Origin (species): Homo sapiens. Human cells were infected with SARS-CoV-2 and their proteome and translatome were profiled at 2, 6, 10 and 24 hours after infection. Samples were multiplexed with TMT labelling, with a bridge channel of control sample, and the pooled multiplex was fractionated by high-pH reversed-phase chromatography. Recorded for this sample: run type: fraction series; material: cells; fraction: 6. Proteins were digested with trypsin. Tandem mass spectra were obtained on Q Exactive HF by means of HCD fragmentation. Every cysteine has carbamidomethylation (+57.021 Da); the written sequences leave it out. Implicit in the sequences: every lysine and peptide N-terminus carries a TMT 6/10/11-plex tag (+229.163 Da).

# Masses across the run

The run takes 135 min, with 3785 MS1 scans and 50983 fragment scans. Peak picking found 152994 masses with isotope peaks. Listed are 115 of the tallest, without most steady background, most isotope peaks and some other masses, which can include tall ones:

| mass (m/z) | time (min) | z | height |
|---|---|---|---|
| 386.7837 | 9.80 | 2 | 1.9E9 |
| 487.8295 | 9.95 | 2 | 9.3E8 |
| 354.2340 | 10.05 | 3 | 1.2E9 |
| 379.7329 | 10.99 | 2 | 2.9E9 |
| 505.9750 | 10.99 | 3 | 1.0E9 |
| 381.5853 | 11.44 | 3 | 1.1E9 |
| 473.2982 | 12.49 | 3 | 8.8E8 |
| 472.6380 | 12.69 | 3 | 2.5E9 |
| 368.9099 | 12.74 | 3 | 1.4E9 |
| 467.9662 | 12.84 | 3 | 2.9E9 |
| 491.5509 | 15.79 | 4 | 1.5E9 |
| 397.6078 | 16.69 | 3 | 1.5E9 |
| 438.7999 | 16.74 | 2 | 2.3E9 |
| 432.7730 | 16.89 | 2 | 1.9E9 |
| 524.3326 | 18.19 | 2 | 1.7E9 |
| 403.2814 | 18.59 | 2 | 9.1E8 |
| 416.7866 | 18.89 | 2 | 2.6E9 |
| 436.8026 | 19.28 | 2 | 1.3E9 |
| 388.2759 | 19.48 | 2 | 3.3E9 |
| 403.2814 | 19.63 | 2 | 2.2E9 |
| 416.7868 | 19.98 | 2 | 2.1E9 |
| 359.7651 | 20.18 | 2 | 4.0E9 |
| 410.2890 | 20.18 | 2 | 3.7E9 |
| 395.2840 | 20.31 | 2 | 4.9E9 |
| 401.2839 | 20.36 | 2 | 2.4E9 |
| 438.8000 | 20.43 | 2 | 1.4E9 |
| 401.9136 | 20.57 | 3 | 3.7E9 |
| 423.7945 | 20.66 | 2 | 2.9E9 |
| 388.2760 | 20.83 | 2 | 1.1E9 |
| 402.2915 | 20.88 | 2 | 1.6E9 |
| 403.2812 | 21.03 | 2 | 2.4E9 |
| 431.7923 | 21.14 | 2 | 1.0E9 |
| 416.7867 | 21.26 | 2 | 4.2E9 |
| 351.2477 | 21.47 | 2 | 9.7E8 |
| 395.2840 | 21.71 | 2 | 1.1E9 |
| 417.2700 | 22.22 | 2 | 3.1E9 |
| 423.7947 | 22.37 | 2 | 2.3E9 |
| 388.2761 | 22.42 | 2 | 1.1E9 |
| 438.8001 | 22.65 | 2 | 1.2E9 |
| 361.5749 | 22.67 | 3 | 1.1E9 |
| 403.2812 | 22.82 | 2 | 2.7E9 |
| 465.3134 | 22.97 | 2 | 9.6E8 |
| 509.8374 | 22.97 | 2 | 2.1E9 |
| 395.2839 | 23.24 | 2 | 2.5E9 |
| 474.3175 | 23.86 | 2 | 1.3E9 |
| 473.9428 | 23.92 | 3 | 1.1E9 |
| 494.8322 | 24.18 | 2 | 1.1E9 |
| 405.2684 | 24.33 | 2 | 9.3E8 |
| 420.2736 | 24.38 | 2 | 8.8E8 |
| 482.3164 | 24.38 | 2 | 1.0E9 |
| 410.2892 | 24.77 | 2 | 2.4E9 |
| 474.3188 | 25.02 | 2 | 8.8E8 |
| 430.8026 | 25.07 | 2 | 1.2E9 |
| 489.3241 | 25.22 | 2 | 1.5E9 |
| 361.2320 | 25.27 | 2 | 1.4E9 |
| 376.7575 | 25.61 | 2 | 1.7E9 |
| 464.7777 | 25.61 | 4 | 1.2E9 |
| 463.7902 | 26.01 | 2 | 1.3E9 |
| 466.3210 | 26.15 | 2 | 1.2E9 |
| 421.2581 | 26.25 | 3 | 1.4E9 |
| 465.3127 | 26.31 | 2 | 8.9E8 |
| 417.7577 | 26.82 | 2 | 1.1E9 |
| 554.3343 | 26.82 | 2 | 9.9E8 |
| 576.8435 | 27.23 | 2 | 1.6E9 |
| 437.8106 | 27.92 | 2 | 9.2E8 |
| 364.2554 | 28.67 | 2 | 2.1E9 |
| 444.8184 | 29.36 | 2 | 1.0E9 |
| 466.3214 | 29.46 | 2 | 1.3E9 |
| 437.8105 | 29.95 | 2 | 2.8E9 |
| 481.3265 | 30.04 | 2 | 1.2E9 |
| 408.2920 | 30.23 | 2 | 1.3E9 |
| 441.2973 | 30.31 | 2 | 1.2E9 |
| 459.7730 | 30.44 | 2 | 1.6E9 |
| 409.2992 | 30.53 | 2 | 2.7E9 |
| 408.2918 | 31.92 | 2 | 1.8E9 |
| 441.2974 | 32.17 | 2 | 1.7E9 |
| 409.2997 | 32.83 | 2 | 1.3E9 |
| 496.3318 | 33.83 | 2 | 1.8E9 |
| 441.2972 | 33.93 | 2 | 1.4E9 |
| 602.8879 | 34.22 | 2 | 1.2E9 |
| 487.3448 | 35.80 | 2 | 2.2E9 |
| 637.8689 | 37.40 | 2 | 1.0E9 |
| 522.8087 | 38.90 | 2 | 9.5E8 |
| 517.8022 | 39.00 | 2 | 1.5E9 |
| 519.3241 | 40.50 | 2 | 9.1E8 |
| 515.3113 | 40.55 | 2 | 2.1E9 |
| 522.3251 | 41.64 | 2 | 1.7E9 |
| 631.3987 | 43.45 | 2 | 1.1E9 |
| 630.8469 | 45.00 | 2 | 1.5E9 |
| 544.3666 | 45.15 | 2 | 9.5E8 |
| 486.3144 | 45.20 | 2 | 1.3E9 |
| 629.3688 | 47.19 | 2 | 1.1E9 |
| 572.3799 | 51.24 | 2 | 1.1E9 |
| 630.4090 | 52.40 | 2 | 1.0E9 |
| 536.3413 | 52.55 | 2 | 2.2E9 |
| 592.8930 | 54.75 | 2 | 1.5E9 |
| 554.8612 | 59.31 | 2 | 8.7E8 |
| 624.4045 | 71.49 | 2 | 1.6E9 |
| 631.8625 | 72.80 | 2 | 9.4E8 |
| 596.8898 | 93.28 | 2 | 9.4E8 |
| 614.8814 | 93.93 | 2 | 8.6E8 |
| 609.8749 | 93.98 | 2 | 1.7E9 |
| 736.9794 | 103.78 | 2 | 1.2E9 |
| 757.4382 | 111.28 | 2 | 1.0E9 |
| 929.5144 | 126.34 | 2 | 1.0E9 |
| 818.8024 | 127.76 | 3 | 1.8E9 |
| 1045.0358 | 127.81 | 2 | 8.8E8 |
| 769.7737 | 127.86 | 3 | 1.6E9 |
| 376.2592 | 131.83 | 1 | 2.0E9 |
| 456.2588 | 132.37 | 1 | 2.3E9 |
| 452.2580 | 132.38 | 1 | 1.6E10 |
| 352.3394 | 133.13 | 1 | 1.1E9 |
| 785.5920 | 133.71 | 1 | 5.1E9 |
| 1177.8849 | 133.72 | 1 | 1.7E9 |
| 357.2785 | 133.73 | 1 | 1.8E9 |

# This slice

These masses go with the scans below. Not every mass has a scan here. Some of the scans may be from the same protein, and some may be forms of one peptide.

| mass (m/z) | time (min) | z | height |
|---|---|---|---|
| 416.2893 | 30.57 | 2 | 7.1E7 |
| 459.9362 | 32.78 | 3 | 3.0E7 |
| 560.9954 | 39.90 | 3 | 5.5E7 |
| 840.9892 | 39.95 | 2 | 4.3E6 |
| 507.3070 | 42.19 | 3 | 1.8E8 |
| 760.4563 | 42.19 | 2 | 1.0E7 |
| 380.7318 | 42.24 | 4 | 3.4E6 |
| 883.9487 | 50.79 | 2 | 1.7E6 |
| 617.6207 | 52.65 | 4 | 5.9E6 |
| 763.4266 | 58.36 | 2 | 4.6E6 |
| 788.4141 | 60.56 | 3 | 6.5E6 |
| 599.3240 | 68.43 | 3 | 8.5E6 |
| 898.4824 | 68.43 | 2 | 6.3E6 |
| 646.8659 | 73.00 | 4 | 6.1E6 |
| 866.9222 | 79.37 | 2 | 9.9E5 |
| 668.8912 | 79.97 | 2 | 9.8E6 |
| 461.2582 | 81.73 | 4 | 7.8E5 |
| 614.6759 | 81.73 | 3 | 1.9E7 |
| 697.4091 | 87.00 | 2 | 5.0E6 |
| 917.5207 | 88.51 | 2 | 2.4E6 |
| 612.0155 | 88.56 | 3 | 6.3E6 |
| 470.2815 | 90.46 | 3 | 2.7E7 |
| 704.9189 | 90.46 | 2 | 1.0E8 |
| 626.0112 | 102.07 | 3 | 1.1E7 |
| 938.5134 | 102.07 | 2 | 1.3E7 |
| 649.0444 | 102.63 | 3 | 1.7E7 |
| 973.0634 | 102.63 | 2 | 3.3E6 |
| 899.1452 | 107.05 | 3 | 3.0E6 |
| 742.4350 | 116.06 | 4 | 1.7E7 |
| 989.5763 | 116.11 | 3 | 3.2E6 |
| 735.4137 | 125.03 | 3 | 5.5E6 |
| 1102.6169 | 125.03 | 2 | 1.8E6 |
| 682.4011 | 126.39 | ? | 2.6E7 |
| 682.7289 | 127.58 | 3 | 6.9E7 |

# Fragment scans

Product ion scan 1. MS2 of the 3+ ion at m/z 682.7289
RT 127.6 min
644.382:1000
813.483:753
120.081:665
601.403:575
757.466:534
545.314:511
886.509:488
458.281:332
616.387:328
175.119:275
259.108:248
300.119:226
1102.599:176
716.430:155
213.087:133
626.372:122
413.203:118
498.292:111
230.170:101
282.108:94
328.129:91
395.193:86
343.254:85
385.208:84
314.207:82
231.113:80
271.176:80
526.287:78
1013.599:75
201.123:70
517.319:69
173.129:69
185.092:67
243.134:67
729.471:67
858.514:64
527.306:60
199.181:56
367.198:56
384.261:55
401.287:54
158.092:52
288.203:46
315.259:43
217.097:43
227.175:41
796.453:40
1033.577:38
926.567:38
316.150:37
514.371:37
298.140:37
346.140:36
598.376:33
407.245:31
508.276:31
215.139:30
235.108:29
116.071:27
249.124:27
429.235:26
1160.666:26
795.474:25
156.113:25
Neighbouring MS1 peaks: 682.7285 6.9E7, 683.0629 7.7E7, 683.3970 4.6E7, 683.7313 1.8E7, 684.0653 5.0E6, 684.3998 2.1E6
Peak labels: 120.081 imm F; 158.092 y1-17; 173.129 int. SI-28; 175.119 y1; 185.092 int. PD-28; 199.181 int. LL-28; 201.123 int. SI; 213.087 int. PD; 215.139 int. IE-28; 217.097 int. FS-18; 227.175 int. LL; 230.170 tag ion; 235.108 int. FS; 243.134 int. IE; 271.176 y2-17; 282.108 int. PDS-18; 288.203 y2; 298.140 int. DSL-18; 300.119 int. PDS; 314.207 int. SLL; 315.259 a1; 316.150 int. DSL; 343.254 b1; 384.261 y3-17; 401.287 y3; 407.245 y7(2+); 413.203 int. SIPD; 429.235 int. SVIE; 458.281 b2; 514.371 y4; 517.319 a3; 526.287 int. PDSLL; 527.306 b3-18; 545.314 b3; 601.403 y5; 616.387 a4; 626.372 b4-18; 644.382 b4; 716.430 y6; 729.471 a5; 757.466 b5; 795.474 y7-18; 796.453 y7-17; 813.483 y7; 858.514 a6; 886.509 b6; 926.567 y8; 1013.599 y9; 1033.577 b7; 1102.599 b8-18; 1160.666 y10
Top hit: LDSVIEFSIPDSLLIR (prob. 0.99)

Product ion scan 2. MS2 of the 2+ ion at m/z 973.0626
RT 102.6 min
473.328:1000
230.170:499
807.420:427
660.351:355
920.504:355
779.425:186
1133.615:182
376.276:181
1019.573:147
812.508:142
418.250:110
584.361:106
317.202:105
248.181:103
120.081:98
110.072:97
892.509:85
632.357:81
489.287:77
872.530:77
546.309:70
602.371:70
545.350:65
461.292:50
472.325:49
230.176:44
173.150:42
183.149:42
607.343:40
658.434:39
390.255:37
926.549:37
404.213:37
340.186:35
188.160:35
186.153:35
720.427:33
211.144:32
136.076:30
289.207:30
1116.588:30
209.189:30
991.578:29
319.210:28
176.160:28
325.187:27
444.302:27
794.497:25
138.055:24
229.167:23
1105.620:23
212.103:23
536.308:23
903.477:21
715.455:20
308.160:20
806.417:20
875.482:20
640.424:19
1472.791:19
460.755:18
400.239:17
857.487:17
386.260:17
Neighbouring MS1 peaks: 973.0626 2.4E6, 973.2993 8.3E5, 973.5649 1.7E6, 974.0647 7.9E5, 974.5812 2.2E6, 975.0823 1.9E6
Peak labels: 120.081 imm F; 183.149 int. PL-28; 211.144 int. PL; 212.103 int. NP; 230.170 tag ion; 289.207 a1; 317.202 b1; 325.187 int. NPL; 340.186 int. PLE; 376.276 y1; 390.255 a2; 400.239 b2-18; 418.250 b2; 461.292 a3; 473.328 y2; 489.287 b3; 546.309 b4; 584.361 y3-18; 602.371 y3; 632.357 a5; 660.351 b5; 715.455 y4; 779.425 a6; 794.497 y5-18; 807.420 b6; 812.508 y5; 892.509 a7; 903.477 b7-17; 920.504 b7; 926.549 y6; 991.578 a8; 1019.573 b8; 1105.620 a9; 1116.588 b9-17; 1133.615 b9; 1472.791 b12
Top hit: STAGNFLVNPLEPK (prob. 0.99)

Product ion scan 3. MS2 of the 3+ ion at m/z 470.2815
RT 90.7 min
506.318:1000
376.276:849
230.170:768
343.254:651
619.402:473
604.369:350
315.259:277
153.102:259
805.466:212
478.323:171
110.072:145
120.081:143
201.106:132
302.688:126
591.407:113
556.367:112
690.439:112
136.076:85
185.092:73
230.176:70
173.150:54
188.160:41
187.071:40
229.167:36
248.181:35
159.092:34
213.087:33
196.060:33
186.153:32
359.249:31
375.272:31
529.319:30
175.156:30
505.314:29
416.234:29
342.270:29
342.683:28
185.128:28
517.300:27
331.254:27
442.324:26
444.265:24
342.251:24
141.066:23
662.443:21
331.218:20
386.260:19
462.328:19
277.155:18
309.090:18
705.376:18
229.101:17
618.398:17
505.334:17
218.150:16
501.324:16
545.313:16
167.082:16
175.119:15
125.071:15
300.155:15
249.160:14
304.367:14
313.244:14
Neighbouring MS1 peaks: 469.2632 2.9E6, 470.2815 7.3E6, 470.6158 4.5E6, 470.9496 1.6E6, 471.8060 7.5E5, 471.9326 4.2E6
Peak labels: 136.076 imm Y; 185.092 int. DP-28; 185.128 int. LA; 187.071 int. AD; 201.106 int. PM-28; 213.087 int. DP; 229.101 int. PM; 230.170 tag ion; 249.160 int. YL-28; 277.155 int. YL; 300.155 int. LAD; 302.688 y3(2+); 315.259 a1; 343.254 b1; 359.249 y1-17; 376.276 y1; 478.323 a2; 506.318 b2; 591.407 a3; 604.369 y3; 619.402 b3; 662.443 a4; 690.439 b4; 805.466 b5
Top hit: LYLADPMK (prob. 0.98)

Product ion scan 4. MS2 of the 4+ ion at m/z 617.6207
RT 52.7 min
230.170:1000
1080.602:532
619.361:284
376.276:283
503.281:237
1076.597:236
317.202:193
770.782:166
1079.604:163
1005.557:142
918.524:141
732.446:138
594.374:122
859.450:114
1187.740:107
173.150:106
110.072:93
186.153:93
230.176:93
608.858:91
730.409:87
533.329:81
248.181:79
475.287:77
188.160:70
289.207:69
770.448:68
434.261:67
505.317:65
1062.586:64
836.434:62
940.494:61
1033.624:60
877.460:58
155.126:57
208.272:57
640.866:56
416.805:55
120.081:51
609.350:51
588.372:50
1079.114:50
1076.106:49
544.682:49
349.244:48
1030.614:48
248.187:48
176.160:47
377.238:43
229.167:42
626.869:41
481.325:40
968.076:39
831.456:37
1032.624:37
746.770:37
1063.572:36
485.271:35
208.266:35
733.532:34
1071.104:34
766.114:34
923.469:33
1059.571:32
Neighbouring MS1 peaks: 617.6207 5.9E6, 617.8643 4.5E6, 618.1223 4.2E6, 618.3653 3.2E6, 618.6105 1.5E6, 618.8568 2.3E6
Peak labels: 120.081 imm F; 230.170 tag ion; 349.244 a1; 376.276 y1; 377.238 b1; 416.805 y3(2+); 434.261 b2; 481.325 y4(2+); 533.329 b3; 544.682 y8(3+); 594.374 y6(2+); 640.866 b8(2+); 733.532 y2; 836.434 b6; 859.450 b12-17(2+); 923.469 b7; 968.076 y11(2+); 1187.740 y6
Top hit: FGVSSESKPEEVKK (prob. 0.99)

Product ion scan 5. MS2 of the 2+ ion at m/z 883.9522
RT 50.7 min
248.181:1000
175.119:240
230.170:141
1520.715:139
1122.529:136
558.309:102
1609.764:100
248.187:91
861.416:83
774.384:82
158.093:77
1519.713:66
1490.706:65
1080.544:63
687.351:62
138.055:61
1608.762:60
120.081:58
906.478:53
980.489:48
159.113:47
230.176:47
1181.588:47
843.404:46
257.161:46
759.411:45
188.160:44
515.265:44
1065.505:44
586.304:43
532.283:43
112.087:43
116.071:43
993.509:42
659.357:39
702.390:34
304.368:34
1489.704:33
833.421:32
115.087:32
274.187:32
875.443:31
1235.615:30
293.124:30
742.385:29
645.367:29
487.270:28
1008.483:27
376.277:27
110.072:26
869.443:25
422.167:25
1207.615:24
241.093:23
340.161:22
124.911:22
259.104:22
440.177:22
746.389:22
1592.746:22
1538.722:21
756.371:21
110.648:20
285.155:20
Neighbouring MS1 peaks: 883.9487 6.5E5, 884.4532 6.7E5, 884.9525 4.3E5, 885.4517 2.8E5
Peak labels: 112.087 imm R-17; 120.081 imm F; 158.093 y1-17; 175.119 y1; 230.170 tag ion; 257.161 y2-17; 259.104 int. GGGS; 274.187 y2; 285.155 int. GGLG; 487.270 a3; 515.265 b3; 532.283 y6; 558.309 a4; 586.304 b4; 645.367 y7; 659.357 a5; 687.351 b5; 702.390 y8; 742.385 y9-17; 746.389 a6; 756.371 b6-18; 759.411 y9; 774.384 b6; 833.421 a7; 843.404 b7-18; 861.416 b7; 906.478 y10; 980.489 a8; 993.509 y11; 1008.483 b8; 1065.505 b9; 1080.544 y12; 1122.529 b10; 1181.588 y13; 1207.615 a11; 1235.615 b11
Top hit: Q(-nh3)SSATSSFGGLGGGSVR (prob. 0.70)

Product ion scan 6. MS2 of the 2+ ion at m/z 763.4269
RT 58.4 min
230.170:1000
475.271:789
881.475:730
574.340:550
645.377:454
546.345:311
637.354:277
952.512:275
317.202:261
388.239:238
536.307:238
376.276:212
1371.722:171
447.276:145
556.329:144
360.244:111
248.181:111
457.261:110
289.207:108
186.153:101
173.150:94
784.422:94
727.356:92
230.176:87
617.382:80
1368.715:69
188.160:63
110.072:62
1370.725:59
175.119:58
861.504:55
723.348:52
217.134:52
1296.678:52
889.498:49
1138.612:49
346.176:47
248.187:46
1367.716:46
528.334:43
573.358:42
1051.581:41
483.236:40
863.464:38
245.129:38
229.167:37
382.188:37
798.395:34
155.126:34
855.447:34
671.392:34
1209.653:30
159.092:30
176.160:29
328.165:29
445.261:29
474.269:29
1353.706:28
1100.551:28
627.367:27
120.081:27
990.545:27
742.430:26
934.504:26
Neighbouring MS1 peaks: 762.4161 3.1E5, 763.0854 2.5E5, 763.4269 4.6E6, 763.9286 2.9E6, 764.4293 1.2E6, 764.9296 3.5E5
Peak labels: 120.081 imm F; 217.134 int. PF-28; 230.170 tag ion; 245.129 int. PF; 289.207 a1; 317.202 b1; 328.165 int. PFT-18; 346.176 int. PFT; 360.244 a2; 376.276 y1; 388.239 b2; 447.276 a3; 457.261 b3-18; 475.271 b3; 536.307 y2; 546.345 a4; 556.329 b4-18; 574.340 b4; 617.382 a5; 627.367 b5-18; 637.354 y3; 645.377 b5; 742.430 b6; 784.422 y4; 861.504 a7; 863.464 y5-18; 881.475 y5; 889.498 b7; 934.504 y6-18; 952.512 y6; 990.545 b8; 1051.581 y7; 1138.612 y8; 1209.653 y9
Top hit: SASVAPFTCK (prob. 0.99)

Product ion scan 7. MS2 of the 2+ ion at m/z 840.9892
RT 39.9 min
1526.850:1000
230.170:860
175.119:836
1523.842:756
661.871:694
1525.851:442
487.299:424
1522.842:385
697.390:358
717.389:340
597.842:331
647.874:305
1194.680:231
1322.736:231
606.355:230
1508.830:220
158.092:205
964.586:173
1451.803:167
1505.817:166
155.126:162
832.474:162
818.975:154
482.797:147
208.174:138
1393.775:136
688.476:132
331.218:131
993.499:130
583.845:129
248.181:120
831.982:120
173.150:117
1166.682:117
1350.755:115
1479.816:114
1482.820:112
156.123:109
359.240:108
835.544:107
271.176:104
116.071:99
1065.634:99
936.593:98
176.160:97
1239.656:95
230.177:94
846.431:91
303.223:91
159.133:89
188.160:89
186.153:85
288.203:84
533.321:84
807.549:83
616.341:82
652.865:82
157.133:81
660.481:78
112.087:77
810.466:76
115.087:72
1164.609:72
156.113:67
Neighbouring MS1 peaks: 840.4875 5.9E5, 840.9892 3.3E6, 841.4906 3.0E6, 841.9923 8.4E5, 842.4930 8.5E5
Peak labels: 112.087 imm R-17; 158.092 y1-17; 175.119 y1; 230.170 tag ion; 271.176 y2-17; 288.203 y2; 303.223 a1; 331.218 b1; 359.240 y3; 487.299 y4; 533.321 b5(2+); 597.842 b6(2+); 616.341 y5; 652.865 b7-18(2+); 660.481 a2; 661.871 b7(2+); 688.476 b2; 697.390 b8(2+); 717.389 y6; 807.549 a3; 831.982 p-18(2+); 832.474 p-17(2+); 835.544 b3; 846.431 y7; 936.593 a4; 964.586 b4; 993.499 y8; 1065.634 b5; 1166.682 a6; 1194.680 b6; 1322.736 b7; 1350.755 y9; 1393.775 b8
Top hit: TKFETEQALR (prob. 0.99)

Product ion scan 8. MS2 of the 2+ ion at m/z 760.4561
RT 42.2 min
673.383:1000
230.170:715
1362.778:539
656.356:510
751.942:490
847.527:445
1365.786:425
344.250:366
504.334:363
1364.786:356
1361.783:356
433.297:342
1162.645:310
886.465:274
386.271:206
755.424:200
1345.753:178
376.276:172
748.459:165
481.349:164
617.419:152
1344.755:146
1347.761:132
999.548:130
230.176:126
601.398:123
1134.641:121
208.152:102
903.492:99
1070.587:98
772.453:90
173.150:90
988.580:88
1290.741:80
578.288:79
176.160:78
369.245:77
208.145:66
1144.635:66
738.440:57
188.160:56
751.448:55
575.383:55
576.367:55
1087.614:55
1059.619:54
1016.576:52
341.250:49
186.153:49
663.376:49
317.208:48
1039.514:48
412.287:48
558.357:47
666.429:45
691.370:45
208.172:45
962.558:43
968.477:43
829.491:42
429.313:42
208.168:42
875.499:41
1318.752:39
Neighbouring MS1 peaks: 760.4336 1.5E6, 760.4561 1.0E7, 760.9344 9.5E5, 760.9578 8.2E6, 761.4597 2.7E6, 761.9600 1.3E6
Peak labels: 230.170 tag ion; 376.276 y1; 386.271 b1; 429.313 a2; 433.297 y2; 504.334 y3; 558.357 b3; 617.419 y4; 656.356 b4-17; 673.383 b4; 748.459 y5; 751.448 p-18(2+); 751.942 p-17(2+); 755.424 b5-17; 772.453 b5; 847.527 y6; 875.499 a6; 886.465 b6-17; 903.492 b6; 962.558 y7; 988.580 a7; 999.548 b7-17; 1016.576 b7; 1059.619 a8; 1070.587 b8-17; 1087.614 b8; 1134.641 y9; 1144.635 b9
Top hit: RATDVMIAGK (prob. 0.99)

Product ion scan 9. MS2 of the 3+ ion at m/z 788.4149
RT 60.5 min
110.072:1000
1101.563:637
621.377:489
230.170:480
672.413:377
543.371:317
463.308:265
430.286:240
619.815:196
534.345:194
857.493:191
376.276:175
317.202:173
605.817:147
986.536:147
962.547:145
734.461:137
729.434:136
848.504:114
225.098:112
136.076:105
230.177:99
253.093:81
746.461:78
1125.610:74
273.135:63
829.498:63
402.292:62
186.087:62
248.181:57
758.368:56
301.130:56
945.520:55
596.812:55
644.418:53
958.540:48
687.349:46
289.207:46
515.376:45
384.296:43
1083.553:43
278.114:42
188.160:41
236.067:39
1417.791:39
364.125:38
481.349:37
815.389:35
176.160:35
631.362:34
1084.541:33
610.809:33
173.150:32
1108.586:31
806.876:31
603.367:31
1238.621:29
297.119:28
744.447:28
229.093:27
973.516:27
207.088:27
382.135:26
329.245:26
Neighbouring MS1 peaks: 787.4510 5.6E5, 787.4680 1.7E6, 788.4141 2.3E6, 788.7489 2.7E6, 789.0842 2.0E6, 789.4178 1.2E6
Peak labels: 110.072 imm H; 136.076 imm Y; 186.087 int. GQ; 225.098 int. DH-28; 229.093 int. NN; 230.170 tag ion; 253.093 int. DH; 273.135 int. HY-28; 278.114 int. YN; 289.207 a1; 301.130 int. HY; 317.202 b1; 364.125 int. EDH-18; 376.276 y1; 382.135 int. EDH; 402.292 a2; 430.286 b2; 463.308 y2; 515.376 a3; 534.345 y3; 543.371 b3; 603.367 y4-18; 610.809 b9-18(2+); 619.815 b9(2+); 621.377 y4; 644.418 a4; 672.413 b4; 729.434 b5; 734.461 y5; 758.368 b11(2+); 806.876 b12-17(2+); 815.389 b12(2+); 829.498 a6; 848.504 y6; 857.493 b6; 945.520 y7-17; 958.540 a7; 962.547 y7; 986.536 b7; 1083.553 b8-18; 1084.541 b8-17; 1101.563 b8; 1108.586 y8-17; 1125.610 y8; 1238.621 b9
Top hit: SLLEGQEDHYNNLSASK (prob. 0.99)

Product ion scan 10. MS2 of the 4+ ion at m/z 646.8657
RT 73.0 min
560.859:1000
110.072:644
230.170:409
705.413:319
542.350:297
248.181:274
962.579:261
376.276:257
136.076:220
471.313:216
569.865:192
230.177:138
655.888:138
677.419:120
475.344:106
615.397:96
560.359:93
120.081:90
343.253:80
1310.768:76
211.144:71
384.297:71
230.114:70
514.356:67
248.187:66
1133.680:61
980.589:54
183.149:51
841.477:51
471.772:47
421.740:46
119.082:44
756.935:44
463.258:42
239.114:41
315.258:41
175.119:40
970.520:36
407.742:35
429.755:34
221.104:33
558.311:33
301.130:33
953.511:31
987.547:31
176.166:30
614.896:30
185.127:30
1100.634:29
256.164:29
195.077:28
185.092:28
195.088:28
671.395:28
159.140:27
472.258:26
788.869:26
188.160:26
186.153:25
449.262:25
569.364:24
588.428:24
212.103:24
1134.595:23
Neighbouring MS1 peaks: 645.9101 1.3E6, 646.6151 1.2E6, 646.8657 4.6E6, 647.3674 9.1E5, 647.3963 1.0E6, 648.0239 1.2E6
Peak labels: 110.072 imm H; 136.076 imm Y; 183.149 int. PL-28; 211.144 int. PL; 212.103 int. TQ-18; 221.104 int. HT-18; 230.114 int. TQ; 230.170 tag ion; 239.114 int. HT; 301.130 int. YH; 315.258 a1; 343.253 b1; 376.276 y1; 421.740 b5(2+); 429.755 y4(2+); 463.258 b6-18(2+); 471.313 b2; 514.356 a3; 542.350 b3; 655.888 y8(2+); 677.419 a4; 705.413 b4; 756.935 y10(2+); 841.477 y4-17; 970.520 y5-17; 987.547 y5; 1100.634 y6; 1310.768 y8
Top hit: LQAYHTQTTPLIEYYRK picked at isotope +1 (prob. 0.99)

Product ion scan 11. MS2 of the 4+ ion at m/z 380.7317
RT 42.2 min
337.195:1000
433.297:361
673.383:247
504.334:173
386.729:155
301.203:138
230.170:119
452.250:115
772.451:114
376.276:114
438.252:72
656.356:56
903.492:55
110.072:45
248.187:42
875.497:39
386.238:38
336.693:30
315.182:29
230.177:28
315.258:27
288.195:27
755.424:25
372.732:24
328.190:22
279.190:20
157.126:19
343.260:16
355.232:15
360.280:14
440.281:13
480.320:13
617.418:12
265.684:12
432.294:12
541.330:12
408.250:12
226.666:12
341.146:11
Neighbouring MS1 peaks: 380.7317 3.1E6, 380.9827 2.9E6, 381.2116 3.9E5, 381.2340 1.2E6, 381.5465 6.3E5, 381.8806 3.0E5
Same neutral mass as scan 8, at another charge and at about the same time. Shared peaks include that scan's b4, b5, b6, y1, y2, y3 and y4.
Peak labels: 230.170 tag ion; 328.190 b4-18(2+); 337.195 b4(2+); 376.276 y1; 386.729 b5(2+); 433.297 y2; 440.281 b2-17; 452.250 b6(2+); 504.334 y3; 541.330 b3-17; 617.418 y4; 656.356 b4-17; 673.383 b4; 755.424 b5-17; 772.451 b5; 875.497 a6; 903.492 b6
Top hit: RATDVMIAGK (prob. 0.99)

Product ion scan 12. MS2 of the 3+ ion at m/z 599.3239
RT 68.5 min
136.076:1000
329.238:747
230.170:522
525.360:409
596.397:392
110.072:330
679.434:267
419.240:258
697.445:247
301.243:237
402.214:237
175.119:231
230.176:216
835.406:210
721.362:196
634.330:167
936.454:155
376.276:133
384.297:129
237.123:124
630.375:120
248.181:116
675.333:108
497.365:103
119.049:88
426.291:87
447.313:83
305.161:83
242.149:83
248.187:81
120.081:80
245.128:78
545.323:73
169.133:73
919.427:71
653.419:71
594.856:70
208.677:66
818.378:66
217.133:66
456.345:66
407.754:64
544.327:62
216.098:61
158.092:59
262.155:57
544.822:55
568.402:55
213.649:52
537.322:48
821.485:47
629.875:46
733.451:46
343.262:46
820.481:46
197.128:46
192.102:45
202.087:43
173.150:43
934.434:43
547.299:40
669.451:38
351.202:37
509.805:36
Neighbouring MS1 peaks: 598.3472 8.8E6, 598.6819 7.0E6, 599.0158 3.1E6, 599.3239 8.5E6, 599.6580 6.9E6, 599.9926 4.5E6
Peak labels: 120.081 imm F; 136.076 imm Y; 158.092 y1-17; 169.133 int. PV-28; 175.119 y1; 197.128 int. PV; 216.098 int. TN; 217.133 int. PF-28; 230.170 tag ion; 245.128 int. PF; 301.243 a1; 305.161 y2-17; 329.238 b1; 402.214 y3-17; 419.240 y3; 426.291 b2; 497.365 a3; 525.360 b3; 547.299 y4; 568.402 a4; 596.397 b4; 634.330 y5; 669.451 a5; 679.434 b5-18; 697.445 b5; 721.362 y6; 818.378 y7-17; 835.406 y7; 919.427 y8-17; 936.454 y8
Top hit: VPVATYTNSSQPFR (prob. 0.99)

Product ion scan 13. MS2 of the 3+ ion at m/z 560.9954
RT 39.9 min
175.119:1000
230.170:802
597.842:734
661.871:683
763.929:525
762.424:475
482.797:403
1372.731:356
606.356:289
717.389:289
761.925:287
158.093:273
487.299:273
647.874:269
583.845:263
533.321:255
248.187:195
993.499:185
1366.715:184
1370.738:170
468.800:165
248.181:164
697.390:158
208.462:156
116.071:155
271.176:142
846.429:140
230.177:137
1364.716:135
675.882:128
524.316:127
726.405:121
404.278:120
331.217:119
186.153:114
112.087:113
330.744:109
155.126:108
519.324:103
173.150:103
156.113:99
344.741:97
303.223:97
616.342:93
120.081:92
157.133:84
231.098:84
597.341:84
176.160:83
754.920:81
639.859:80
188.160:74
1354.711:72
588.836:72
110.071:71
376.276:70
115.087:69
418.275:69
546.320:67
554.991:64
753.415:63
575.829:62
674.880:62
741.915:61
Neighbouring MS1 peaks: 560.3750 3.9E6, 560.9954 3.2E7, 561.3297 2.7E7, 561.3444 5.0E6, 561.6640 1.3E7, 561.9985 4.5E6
Same neutral mass as scan 7, in a different charge state and at about the same time. The peaks in common include that scan's b7(2+), b8(2+), y1, y4, y5, y6, y7 and y8.
Peak labels: 112.087 imm R-17; 120.081 imm F; 158.093 y1-17; 175.119 y1; 230.170 tag ion; 231.098 int. ET; 271.176 y2-17; 303.223 a1; 331.217 b1; 344.741 b2(2+); 418.275 b3(2+); 482.797 b4(2+); 487.299 y4; 524.316 b5-18(2+); 533.321 b5(2+); 554.991 p-18(3+); 588.836 b6-18(2+); 597.842 b6(2+); 616.342 y5; 661.871 b7(2+); 675.882 y9(2+); 697.390 b8(2+); 717.389 y6; 846.429 y7; 993.499 y8
Top hit: TKFETEQALR (prob. 0.99)

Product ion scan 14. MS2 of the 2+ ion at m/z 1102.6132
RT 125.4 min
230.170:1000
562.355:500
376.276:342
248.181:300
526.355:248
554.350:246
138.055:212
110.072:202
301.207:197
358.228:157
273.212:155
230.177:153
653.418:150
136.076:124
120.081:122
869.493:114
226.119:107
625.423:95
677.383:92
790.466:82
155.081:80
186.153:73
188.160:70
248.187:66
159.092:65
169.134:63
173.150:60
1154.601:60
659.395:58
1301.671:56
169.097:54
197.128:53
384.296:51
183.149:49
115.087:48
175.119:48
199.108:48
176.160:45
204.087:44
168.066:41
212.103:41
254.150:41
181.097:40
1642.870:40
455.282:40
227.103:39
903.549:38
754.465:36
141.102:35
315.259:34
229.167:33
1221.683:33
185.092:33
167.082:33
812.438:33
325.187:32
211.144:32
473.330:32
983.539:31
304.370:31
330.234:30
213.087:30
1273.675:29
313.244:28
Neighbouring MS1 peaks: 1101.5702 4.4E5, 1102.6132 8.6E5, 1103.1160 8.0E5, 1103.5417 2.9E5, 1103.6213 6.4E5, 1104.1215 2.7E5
Peak labels: 120.081 imm F; 159.092 imm W; 230.170 tag ion; 254.150 int. GPV; 273.212 a1; 301.207 b1; 330.234 a2; 358.228 b2; 376.276 y1; 455.282 b3; 526.355 a4; 554.350 b4; 562.355 y2; 625.423 a5; 653.418 b5; 677.383 y3; 754.465 b6; 790.466 y4; 869.493 b7; 903.549 y5; 983.539 b8; 1154.601 b10; 1221.683 y8; 1273.675 a11; 1301.671 b11; 1642.870 b14
Top hit: AGPVVTDNGNFILDWK (prob. 0.99)

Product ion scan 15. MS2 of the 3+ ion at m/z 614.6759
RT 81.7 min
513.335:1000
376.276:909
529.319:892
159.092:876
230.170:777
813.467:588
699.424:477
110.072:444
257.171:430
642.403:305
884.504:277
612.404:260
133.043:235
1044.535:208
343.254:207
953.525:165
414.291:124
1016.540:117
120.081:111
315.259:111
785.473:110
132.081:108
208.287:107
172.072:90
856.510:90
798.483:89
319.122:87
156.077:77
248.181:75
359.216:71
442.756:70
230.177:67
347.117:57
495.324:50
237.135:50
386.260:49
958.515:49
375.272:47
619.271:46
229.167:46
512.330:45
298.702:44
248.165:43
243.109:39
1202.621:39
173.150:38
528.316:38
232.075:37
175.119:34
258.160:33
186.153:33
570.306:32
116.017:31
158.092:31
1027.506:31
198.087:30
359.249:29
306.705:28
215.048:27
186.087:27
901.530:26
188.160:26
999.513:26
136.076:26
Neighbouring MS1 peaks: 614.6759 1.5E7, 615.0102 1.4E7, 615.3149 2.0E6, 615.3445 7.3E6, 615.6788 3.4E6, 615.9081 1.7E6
Peak labels: 110.072 imm H; 133.043 imm C(cam); 158.092 int. NA-28; 159.092 imm W; 172.072 int. GN; 186.087 int. NA; 230.170 tag ion; 232.075 int. AC; 237.135 int. VH; 243.109 int. GNA; 257.171 y2(2+); 306.705 y3(2+); 315.259 a1; 319.122 int. CW-28; 343.254 b1; 347.117 int. CW; 359.249 y1-17; 376.276 y1; 414.291 b2; 495.324 y2-18; 513.335 y2; 529.319 b3; 612.404 y3; 642.403 b4; 699.424 b5; 785.473 a6; 798.483 y4; 813.467 b6; 856.510 a7; 884.504 b7; 958.515 y5; 1016.540 a8; 1027.506 b8-17; 1044.535 b8
Top hit: IADLGNACWVHK (prob. 0.99)

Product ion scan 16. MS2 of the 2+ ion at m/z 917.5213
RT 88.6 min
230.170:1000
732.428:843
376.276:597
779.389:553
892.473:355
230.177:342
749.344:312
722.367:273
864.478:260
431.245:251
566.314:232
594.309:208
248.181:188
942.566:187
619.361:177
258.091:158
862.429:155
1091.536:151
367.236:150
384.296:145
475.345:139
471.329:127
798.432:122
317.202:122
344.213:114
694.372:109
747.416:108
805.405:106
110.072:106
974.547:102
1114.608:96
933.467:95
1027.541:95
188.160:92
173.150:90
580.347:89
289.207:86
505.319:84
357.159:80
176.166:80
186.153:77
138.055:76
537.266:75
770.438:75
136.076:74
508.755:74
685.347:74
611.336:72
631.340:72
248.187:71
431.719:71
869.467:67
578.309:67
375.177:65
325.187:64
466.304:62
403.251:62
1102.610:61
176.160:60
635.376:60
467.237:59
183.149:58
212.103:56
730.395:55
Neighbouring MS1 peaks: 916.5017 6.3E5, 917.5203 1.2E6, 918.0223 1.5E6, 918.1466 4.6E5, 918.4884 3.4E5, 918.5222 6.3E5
Peak labels: 136.076 imm Y; 230.170 tag ion; 258.091 int. PC; 289.207 a1; 317.202 b1; 357.159 int. PCV; 376.276 y1; 403.251 a2; 431.245 b2; 475.345 y2; 566.314 a3; 594.309 b3; 635.376 y3; 694.372 a4; 722.367 b4; 732.428 y4; 779.389 b5; 864.478 a6; 892.473 b6; 942.566 y6; 1102.610 b8
Top hit: SNYQGLPLPCVK (prob. 0.99)

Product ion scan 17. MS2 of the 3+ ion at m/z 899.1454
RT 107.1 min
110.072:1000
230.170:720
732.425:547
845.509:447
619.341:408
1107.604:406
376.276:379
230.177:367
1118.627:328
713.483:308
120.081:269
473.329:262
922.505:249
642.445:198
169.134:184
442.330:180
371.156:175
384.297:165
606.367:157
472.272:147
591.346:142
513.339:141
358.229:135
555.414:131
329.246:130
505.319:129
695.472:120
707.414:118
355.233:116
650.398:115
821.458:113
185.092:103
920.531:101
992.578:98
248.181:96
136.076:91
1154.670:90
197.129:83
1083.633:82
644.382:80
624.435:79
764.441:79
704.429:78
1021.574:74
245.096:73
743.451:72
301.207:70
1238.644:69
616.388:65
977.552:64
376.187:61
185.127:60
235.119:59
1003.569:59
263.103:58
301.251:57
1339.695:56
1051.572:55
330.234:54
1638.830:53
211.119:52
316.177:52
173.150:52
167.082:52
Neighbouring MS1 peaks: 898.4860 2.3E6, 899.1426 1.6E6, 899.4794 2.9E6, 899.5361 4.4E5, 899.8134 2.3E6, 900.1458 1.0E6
Peak labels: 110.072 imm H; 120.081 imm F; 169.134 int. PV-28; 197.129 int. PV; 230.170 tag ion; 235.119 int. HP; 263.103 int. FD; 330.234 a1; 358.229 b1; 376.187 int. LFD; 376.276 y1; 472.272 b2; 505.319 y2; 591.346 a3; 606.367 y3; 619.341 b3; 704.429 a4; 707.414 y4; 732.425 b4; 821.458 y5; 845.509 b5; 922.505 y6; 992.578 b6; 1003.569 y7-18; 1021.574 y7; 1107.604 b7; 1118.627 y8; 1238.644 b8; 1339.695 b9
Top hit: QNFLLFDMTTHPVTNTTEK (prob. 0.99)

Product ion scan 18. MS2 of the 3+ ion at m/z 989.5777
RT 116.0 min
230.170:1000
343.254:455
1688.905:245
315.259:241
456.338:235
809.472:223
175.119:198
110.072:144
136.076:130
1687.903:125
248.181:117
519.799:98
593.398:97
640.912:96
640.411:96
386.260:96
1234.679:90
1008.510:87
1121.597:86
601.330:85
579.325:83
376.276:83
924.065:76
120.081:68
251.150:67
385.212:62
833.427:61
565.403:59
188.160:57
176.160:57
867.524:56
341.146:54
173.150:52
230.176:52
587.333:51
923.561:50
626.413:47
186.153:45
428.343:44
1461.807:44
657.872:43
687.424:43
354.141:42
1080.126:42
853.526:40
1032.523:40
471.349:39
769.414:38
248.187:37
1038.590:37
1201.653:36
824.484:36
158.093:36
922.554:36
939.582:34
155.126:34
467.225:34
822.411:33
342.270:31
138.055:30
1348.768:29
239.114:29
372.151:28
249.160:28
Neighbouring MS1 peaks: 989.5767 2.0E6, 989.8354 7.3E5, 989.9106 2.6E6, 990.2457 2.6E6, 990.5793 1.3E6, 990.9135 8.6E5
Peak labels: 110.072 imm H; 136.076 imm Y; 158.093 y1-17; 175.119 y1; 230.170 tag ion; 239.114 int. HT; 251.150 int. IH; 315.259 a1; 341.146 int. PEN; 343.254 b1; 354.141 int. HTD; 372.151 int. NEQ; 428.343 a2; 456.338 b2; 467.225 int. IHTD; 471.349 int. IK; 565.403 a3; 579.325 y4; 593.398 b3; 640.411 b7(2+); 640.912 b7(2+)+i; 687.424 int. TDIK; 809.472 b5; 822.411 y6; 922.554 b6; 923.561 b12(2+); 924.065 b12(2+)+i; 1008.510 y8; 1121.597 y9; 1234.679 y10; 1461.807 y12; 1687.903 y14; 1688.905 y14+i
Top hit: IIHTDIKPENILLSVNEQYIR (prob. 0.99)

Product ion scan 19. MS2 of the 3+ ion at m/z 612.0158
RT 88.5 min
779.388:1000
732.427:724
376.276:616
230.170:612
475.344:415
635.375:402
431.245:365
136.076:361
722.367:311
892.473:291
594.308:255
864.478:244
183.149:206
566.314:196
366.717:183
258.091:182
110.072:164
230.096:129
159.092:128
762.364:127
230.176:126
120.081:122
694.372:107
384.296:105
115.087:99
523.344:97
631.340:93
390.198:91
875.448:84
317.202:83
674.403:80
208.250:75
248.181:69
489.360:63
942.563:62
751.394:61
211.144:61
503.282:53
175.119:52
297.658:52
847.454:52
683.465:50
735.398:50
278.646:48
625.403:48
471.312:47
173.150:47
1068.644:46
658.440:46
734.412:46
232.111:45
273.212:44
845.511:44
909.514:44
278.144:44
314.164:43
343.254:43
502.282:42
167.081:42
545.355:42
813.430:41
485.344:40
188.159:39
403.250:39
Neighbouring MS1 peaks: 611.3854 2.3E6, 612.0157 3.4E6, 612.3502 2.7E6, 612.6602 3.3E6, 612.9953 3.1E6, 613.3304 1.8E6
Same neutral mass as scan 16, at another charge and at about the same time. The peaks in common include that scan's b4, b5, b6, y1, y2, y3, y4 and y6.
Peak labels: 136.076 imm Y; 183.149 int. LP-28; 211.144 int. LP; 230.096 int. PC-28; 230.170 tag ion; 258.091 int. PC; 317.202 b1; 366.717 y4(2+); 376.276 y1; 403.250 a2; 431.245 b2; 475.344 y2; 566.314 a3; 594.308 b3; 635.375 y3; 694.372 a4; 722.367 b4; 732.427 y4; 751.394 a5; 762.364 b5-17; 779.388 b5; 845.511 y5; 864.478 a6; 875.448 b6-17; 892.473 b6; 942.563 y6
Top hit: SNYQGLPLPCVK (prob. 0.99)

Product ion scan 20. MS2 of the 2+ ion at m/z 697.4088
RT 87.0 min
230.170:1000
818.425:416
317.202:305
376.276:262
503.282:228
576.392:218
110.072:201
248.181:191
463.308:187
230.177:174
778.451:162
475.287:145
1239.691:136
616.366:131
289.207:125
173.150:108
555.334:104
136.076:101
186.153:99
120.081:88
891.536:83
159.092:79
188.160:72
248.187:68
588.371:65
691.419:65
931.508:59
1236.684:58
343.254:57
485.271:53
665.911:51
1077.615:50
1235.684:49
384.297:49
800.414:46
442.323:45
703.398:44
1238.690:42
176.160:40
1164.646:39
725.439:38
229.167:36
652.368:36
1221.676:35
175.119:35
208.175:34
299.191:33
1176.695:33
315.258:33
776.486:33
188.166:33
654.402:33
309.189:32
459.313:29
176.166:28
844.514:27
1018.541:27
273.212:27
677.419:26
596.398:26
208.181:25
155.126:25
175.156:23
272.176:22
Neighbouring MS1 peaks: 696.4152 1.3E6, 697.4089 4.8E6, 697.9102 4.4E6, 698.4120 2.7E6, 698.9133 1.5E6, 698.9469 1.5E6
Peak labels: 159.092 imm W; 230.170 tag ion; 289.207 a1; 317.202 b1; 376.276 y1; 463.308 y2; 475.287 a2; 485.271 b2-18; 503.282 b2; 576.392 y3; 588.371 a3; 616.366 b3; 691.419 y4; 703.398 b4; 778.451 y5; 800.414 b5-18; 818.425 b5; 891.536 y6; 931.508 b6; 1018.541 b7; 1077.615 y7
Top hit: SWLSDISK (prob. 0.99)

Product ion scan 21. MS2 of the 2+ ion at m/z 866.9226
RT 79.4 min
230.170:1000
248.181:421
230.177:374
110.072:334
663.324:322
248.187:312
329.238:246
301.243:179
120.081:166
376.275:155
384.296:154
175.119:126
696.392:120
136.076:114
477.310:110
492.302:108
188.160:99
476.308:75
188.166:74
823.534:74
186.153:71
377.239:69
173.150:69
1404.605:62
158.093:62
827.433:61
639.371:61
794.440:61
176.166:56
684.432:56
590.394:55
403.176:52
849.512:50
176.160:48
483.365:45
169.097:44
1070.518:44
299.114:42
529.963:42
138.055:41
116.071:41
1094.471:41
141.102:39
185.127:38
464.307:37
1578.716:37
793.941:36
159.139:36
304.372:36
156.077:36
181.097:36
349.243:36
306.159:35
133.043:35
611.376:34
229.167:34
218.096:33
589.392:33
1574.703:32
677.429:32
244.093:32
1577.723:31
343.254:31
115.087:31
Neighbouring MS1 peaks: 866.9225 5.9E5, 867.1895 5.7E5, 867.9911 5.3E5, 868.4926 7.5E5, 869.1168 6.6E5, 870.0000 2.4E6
Peak labels: 120.081 imm F; 136.076 imm Y; 158.093 y1-17; 175.119 y1; 230.170 tag ion; 301.243 a1; 306.159 y2; 329.238 b1; 403.176 y3-17; 464.307 a2; 492.302 b2; 611.376 a3; 639.371 b3; 663.324 y6; 696.392 b4; 827.433 b5; 1070.518 b7; 1094.471 y10; 1404.605 y12
Top hit: VYFGMQDGSVNMR (prob. 0.99)

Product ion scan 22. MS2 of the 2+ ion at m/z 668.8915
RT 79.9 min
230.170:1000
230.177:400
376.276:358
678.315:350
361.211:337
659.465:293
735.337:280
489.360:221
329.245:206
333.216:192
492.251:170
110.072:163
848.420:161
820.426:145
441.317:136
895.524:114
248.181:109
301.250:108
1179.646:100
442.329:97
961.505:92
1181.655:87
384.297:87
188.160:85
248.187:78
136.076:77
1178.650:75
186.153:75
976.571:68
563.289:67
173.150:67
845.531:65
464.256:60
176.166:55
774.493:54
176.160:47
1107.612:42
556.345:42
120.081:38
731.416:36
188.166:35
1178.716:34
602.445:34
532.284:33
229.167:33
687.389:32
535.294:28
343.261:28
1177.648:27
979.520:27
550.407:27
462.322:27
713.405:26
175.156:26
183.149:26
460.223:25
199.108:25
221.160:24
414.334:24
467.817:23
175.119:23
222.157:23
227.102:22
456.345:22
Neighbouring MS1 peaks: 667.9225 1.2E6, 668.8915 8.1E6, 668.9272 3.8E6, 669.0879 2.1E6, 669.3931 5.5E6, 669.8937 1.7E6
Peak labels: 230.170 tag ion; 333.216 a1; 361.211 b1; 376.276 y1; 464.256 a2; 489.360 y2; 492.251 b2; 535.294 a3; 563.289 b3; 602.445 y3; 659.465 y4; 678.315 b4; 735.337 b5; 774.493 y5; 820.426 a6; 845.531 y6; 848.420 b6; 961.505 b7; 976.571 y7
Top hit: MMAN(deam)GILK (prob. 0.99)

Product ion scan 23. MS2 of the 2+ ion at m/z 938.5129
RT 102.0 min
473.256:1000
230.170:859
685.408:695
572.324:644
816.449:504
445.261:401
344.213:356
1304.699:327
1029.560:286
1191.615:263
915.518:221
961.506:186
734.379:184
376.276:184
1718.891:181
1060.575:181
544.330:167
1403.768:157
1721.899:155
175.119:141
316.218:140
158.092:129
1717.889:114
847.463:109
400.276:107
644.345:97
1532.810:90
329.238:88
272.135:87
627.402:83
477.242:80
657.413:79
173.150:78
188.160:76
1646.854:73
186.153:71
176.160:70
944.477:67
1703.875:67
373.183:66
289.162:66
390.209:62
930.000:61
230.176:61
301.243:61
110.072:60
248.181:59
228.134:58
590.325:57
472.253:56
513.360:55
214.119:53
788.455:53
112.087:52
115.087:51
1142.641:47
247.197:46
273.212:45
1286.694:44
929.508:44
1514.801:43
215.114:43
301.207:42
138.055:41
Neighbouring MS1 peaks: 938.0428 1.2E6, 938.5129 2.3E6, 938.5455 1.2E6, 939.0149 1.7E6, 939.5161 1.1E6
Peak labels: 112.087 imm R-17; 158.092 y1-17; 175.119 y1; 214.119 int. VN; 215.114 y2-17; 228.134 int. NI; 230.170 tag ion; 272.135 y3-17; 289.162 y3; 316.218 a1; 344.213 b1; 373.183 y4-17; 390.209 y4; 445.261 a2; 472.253 y10-18(2+); 473.256 b2; 477.242 y5; 544.330 a3; 572.324 b3; 590.325 y6; 644.345 y13-17(2+); 657.413 a4; 685.408 b4; 734.379 y8; 788.455 a5; 816.449 b5; 847.463 y9; 915.518 b6; 929.508 p-18(2+); 930.000 p-17(2+); 944.477 y10-17; 961.506 y10; 1029.560 b7; 1060.575 y11; 1142.641 b8; 1191.615 y12; 1286.694 b10; 1304.699 y13; 1403.768 y14; 1514.801 y15-18; 1532.810 y15
Top hit: NEVLMVNIGSLSTGGR (prob. 0.99)

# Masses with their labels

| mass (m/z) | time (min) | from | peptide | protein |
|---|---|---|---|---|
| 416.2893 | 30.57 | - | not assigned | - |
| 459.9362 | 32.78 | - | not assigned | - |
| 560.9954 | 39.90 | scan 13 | TKFETEQALR | KRT19 (or a close relative) |
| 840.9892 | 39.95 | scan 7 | TKFETEQALR | KRT19 (or a close relative) |
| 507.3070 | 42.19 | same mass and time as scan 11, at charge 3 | RATDVMIAGK | AHCY |
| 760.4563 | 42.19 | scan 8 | RATDVMIAGK | AHCY |
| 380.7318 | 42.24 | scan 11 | RATDVMIAGK | AHCY |
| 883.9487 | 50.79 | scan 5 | Q(-nh3)SSATSSFGGLGGGSVR (uncertain) | KRT19 (or a close relative), if the peptide is right |
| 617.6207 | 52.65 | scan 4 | FGVSSESKPEEVKK | NUP153 |
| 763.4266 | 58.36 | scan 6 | SASVAPFTCK | NUP153 |
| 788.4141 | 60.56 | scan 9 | SLLEGQEDHYNNLSASK | KRT19 (or a close relative) |
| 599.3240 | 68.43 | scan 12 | VPVATYTNSSQPFR | POLD2 |
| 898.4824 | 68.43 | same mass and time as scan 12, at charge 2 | VPVATYTNSSQPFR | POLD2 |
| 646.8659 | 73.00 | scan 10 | LQAYHTQTTPLIEYYRK picked at isotope +1 | AK2 |
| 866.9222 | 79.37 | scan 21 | VYFGMQDGSVNMR | RPIA |
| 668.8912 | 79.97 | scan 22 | MMAN(deam)GILK | AHCY |
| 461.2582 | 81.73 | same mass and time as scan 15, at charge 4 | IADLGNACWVHK | SRPK1 (or a close relative) |
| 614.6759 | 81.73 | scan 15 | IADLGNACWVHK | SRPK1 (or a close relative) |
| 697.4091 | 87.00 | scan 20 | SWLSDISK | OGFOD1 |
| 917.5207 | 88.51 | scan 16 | SNYQGLPLPCVK | SRPK1 |
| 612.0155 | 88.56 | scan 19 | SNYQGLPLPCVK | SRPK1 |
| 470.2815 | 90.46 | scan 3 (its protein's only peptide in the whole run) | LYLADPMK | SRP9 (rests on one peptide) |
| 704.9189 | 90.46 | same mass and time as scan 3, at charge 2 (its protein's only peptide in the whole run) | LYLADPMK | SRP9 (rests on one peptide) |
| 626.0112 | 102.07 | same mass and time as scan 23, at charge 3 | NEVLMVNIGSLSTGGR | EIF2S3 (or a close relative) |
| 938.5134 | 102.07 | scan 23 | NEVLMVNIGSLSTGGR | EIF2S3 (or a close relative) |
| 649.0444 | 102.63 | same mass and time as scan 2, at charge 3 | STAGNFLVNPLEPK | SRPK1 |
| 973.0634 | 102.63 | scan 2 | STAGNFLVNPLEPK | SRPK1 |
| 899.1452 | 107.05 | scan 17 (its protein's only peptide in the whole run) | QNFLLFDMTTHPVTNTTEK | GOLPH3L (rests on one peptide) |
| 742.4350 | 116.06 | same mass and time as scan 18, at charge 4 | IIHTDIKPENILLSVNEQYIR | SRPK1 |
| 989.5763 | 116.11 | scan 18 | IIHTDIKPENILLSVNEQYIR | SRPK1 |
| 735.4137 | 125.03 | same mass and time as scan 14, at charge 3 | AGPVVTDNGNFILDWK | RPIA |
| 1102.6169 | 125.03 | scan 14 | AGPVVTDNGNFILDWK | RPIA |
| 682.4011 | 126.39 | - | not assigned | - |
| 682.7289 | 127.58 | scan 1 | LDSVIEFSIPDSLLIR | AK2 |

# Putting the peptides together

- Scans 1 and 10: 2 peptides of Adenylate kinase 2, mitochondrial (AK2, P54819). These scans cover residues 122-137 and 187-203 of its 239 residues.
- Scans 2, 15, 16, 18 and 19: 4 peptides of SRSF protein kinase 1 (SRPK1, Q96SB4). These scans cover residues 179-190, 209-229, 473-486 and 495-506 of its 655 residues. 1 of the peptides could also come from a close relative.
- Scans 4 and 6: 2 peptides of Nuclear pore complex protein Nup153 (NUP153, P49790). These scans cover residues 961-974 and 1057-1066 of its 1475 residues.
- Scans 7, 9 and 13: 2 peptides of Keratin, type I cytoskeletal 19 (KRT19, P08727). These scans cover residues 167-176 and 382-398 of its 400 residues. 1 of the peptides could also come from a close relative. Scan 5 may belong here too.
- Scans 8, 11 and 22: 2 peptides of Adenosylhomocysteinase (AHCY, P23526). These scans cover residues 167-174 and 205-214 of its 432 residues.
- Scans 14 and 21: 2 peptides of Ribose-5-phosphate isomerase (RPIA, P49247). These scans cover residues 246-261 and 294-306 of its 311 residues.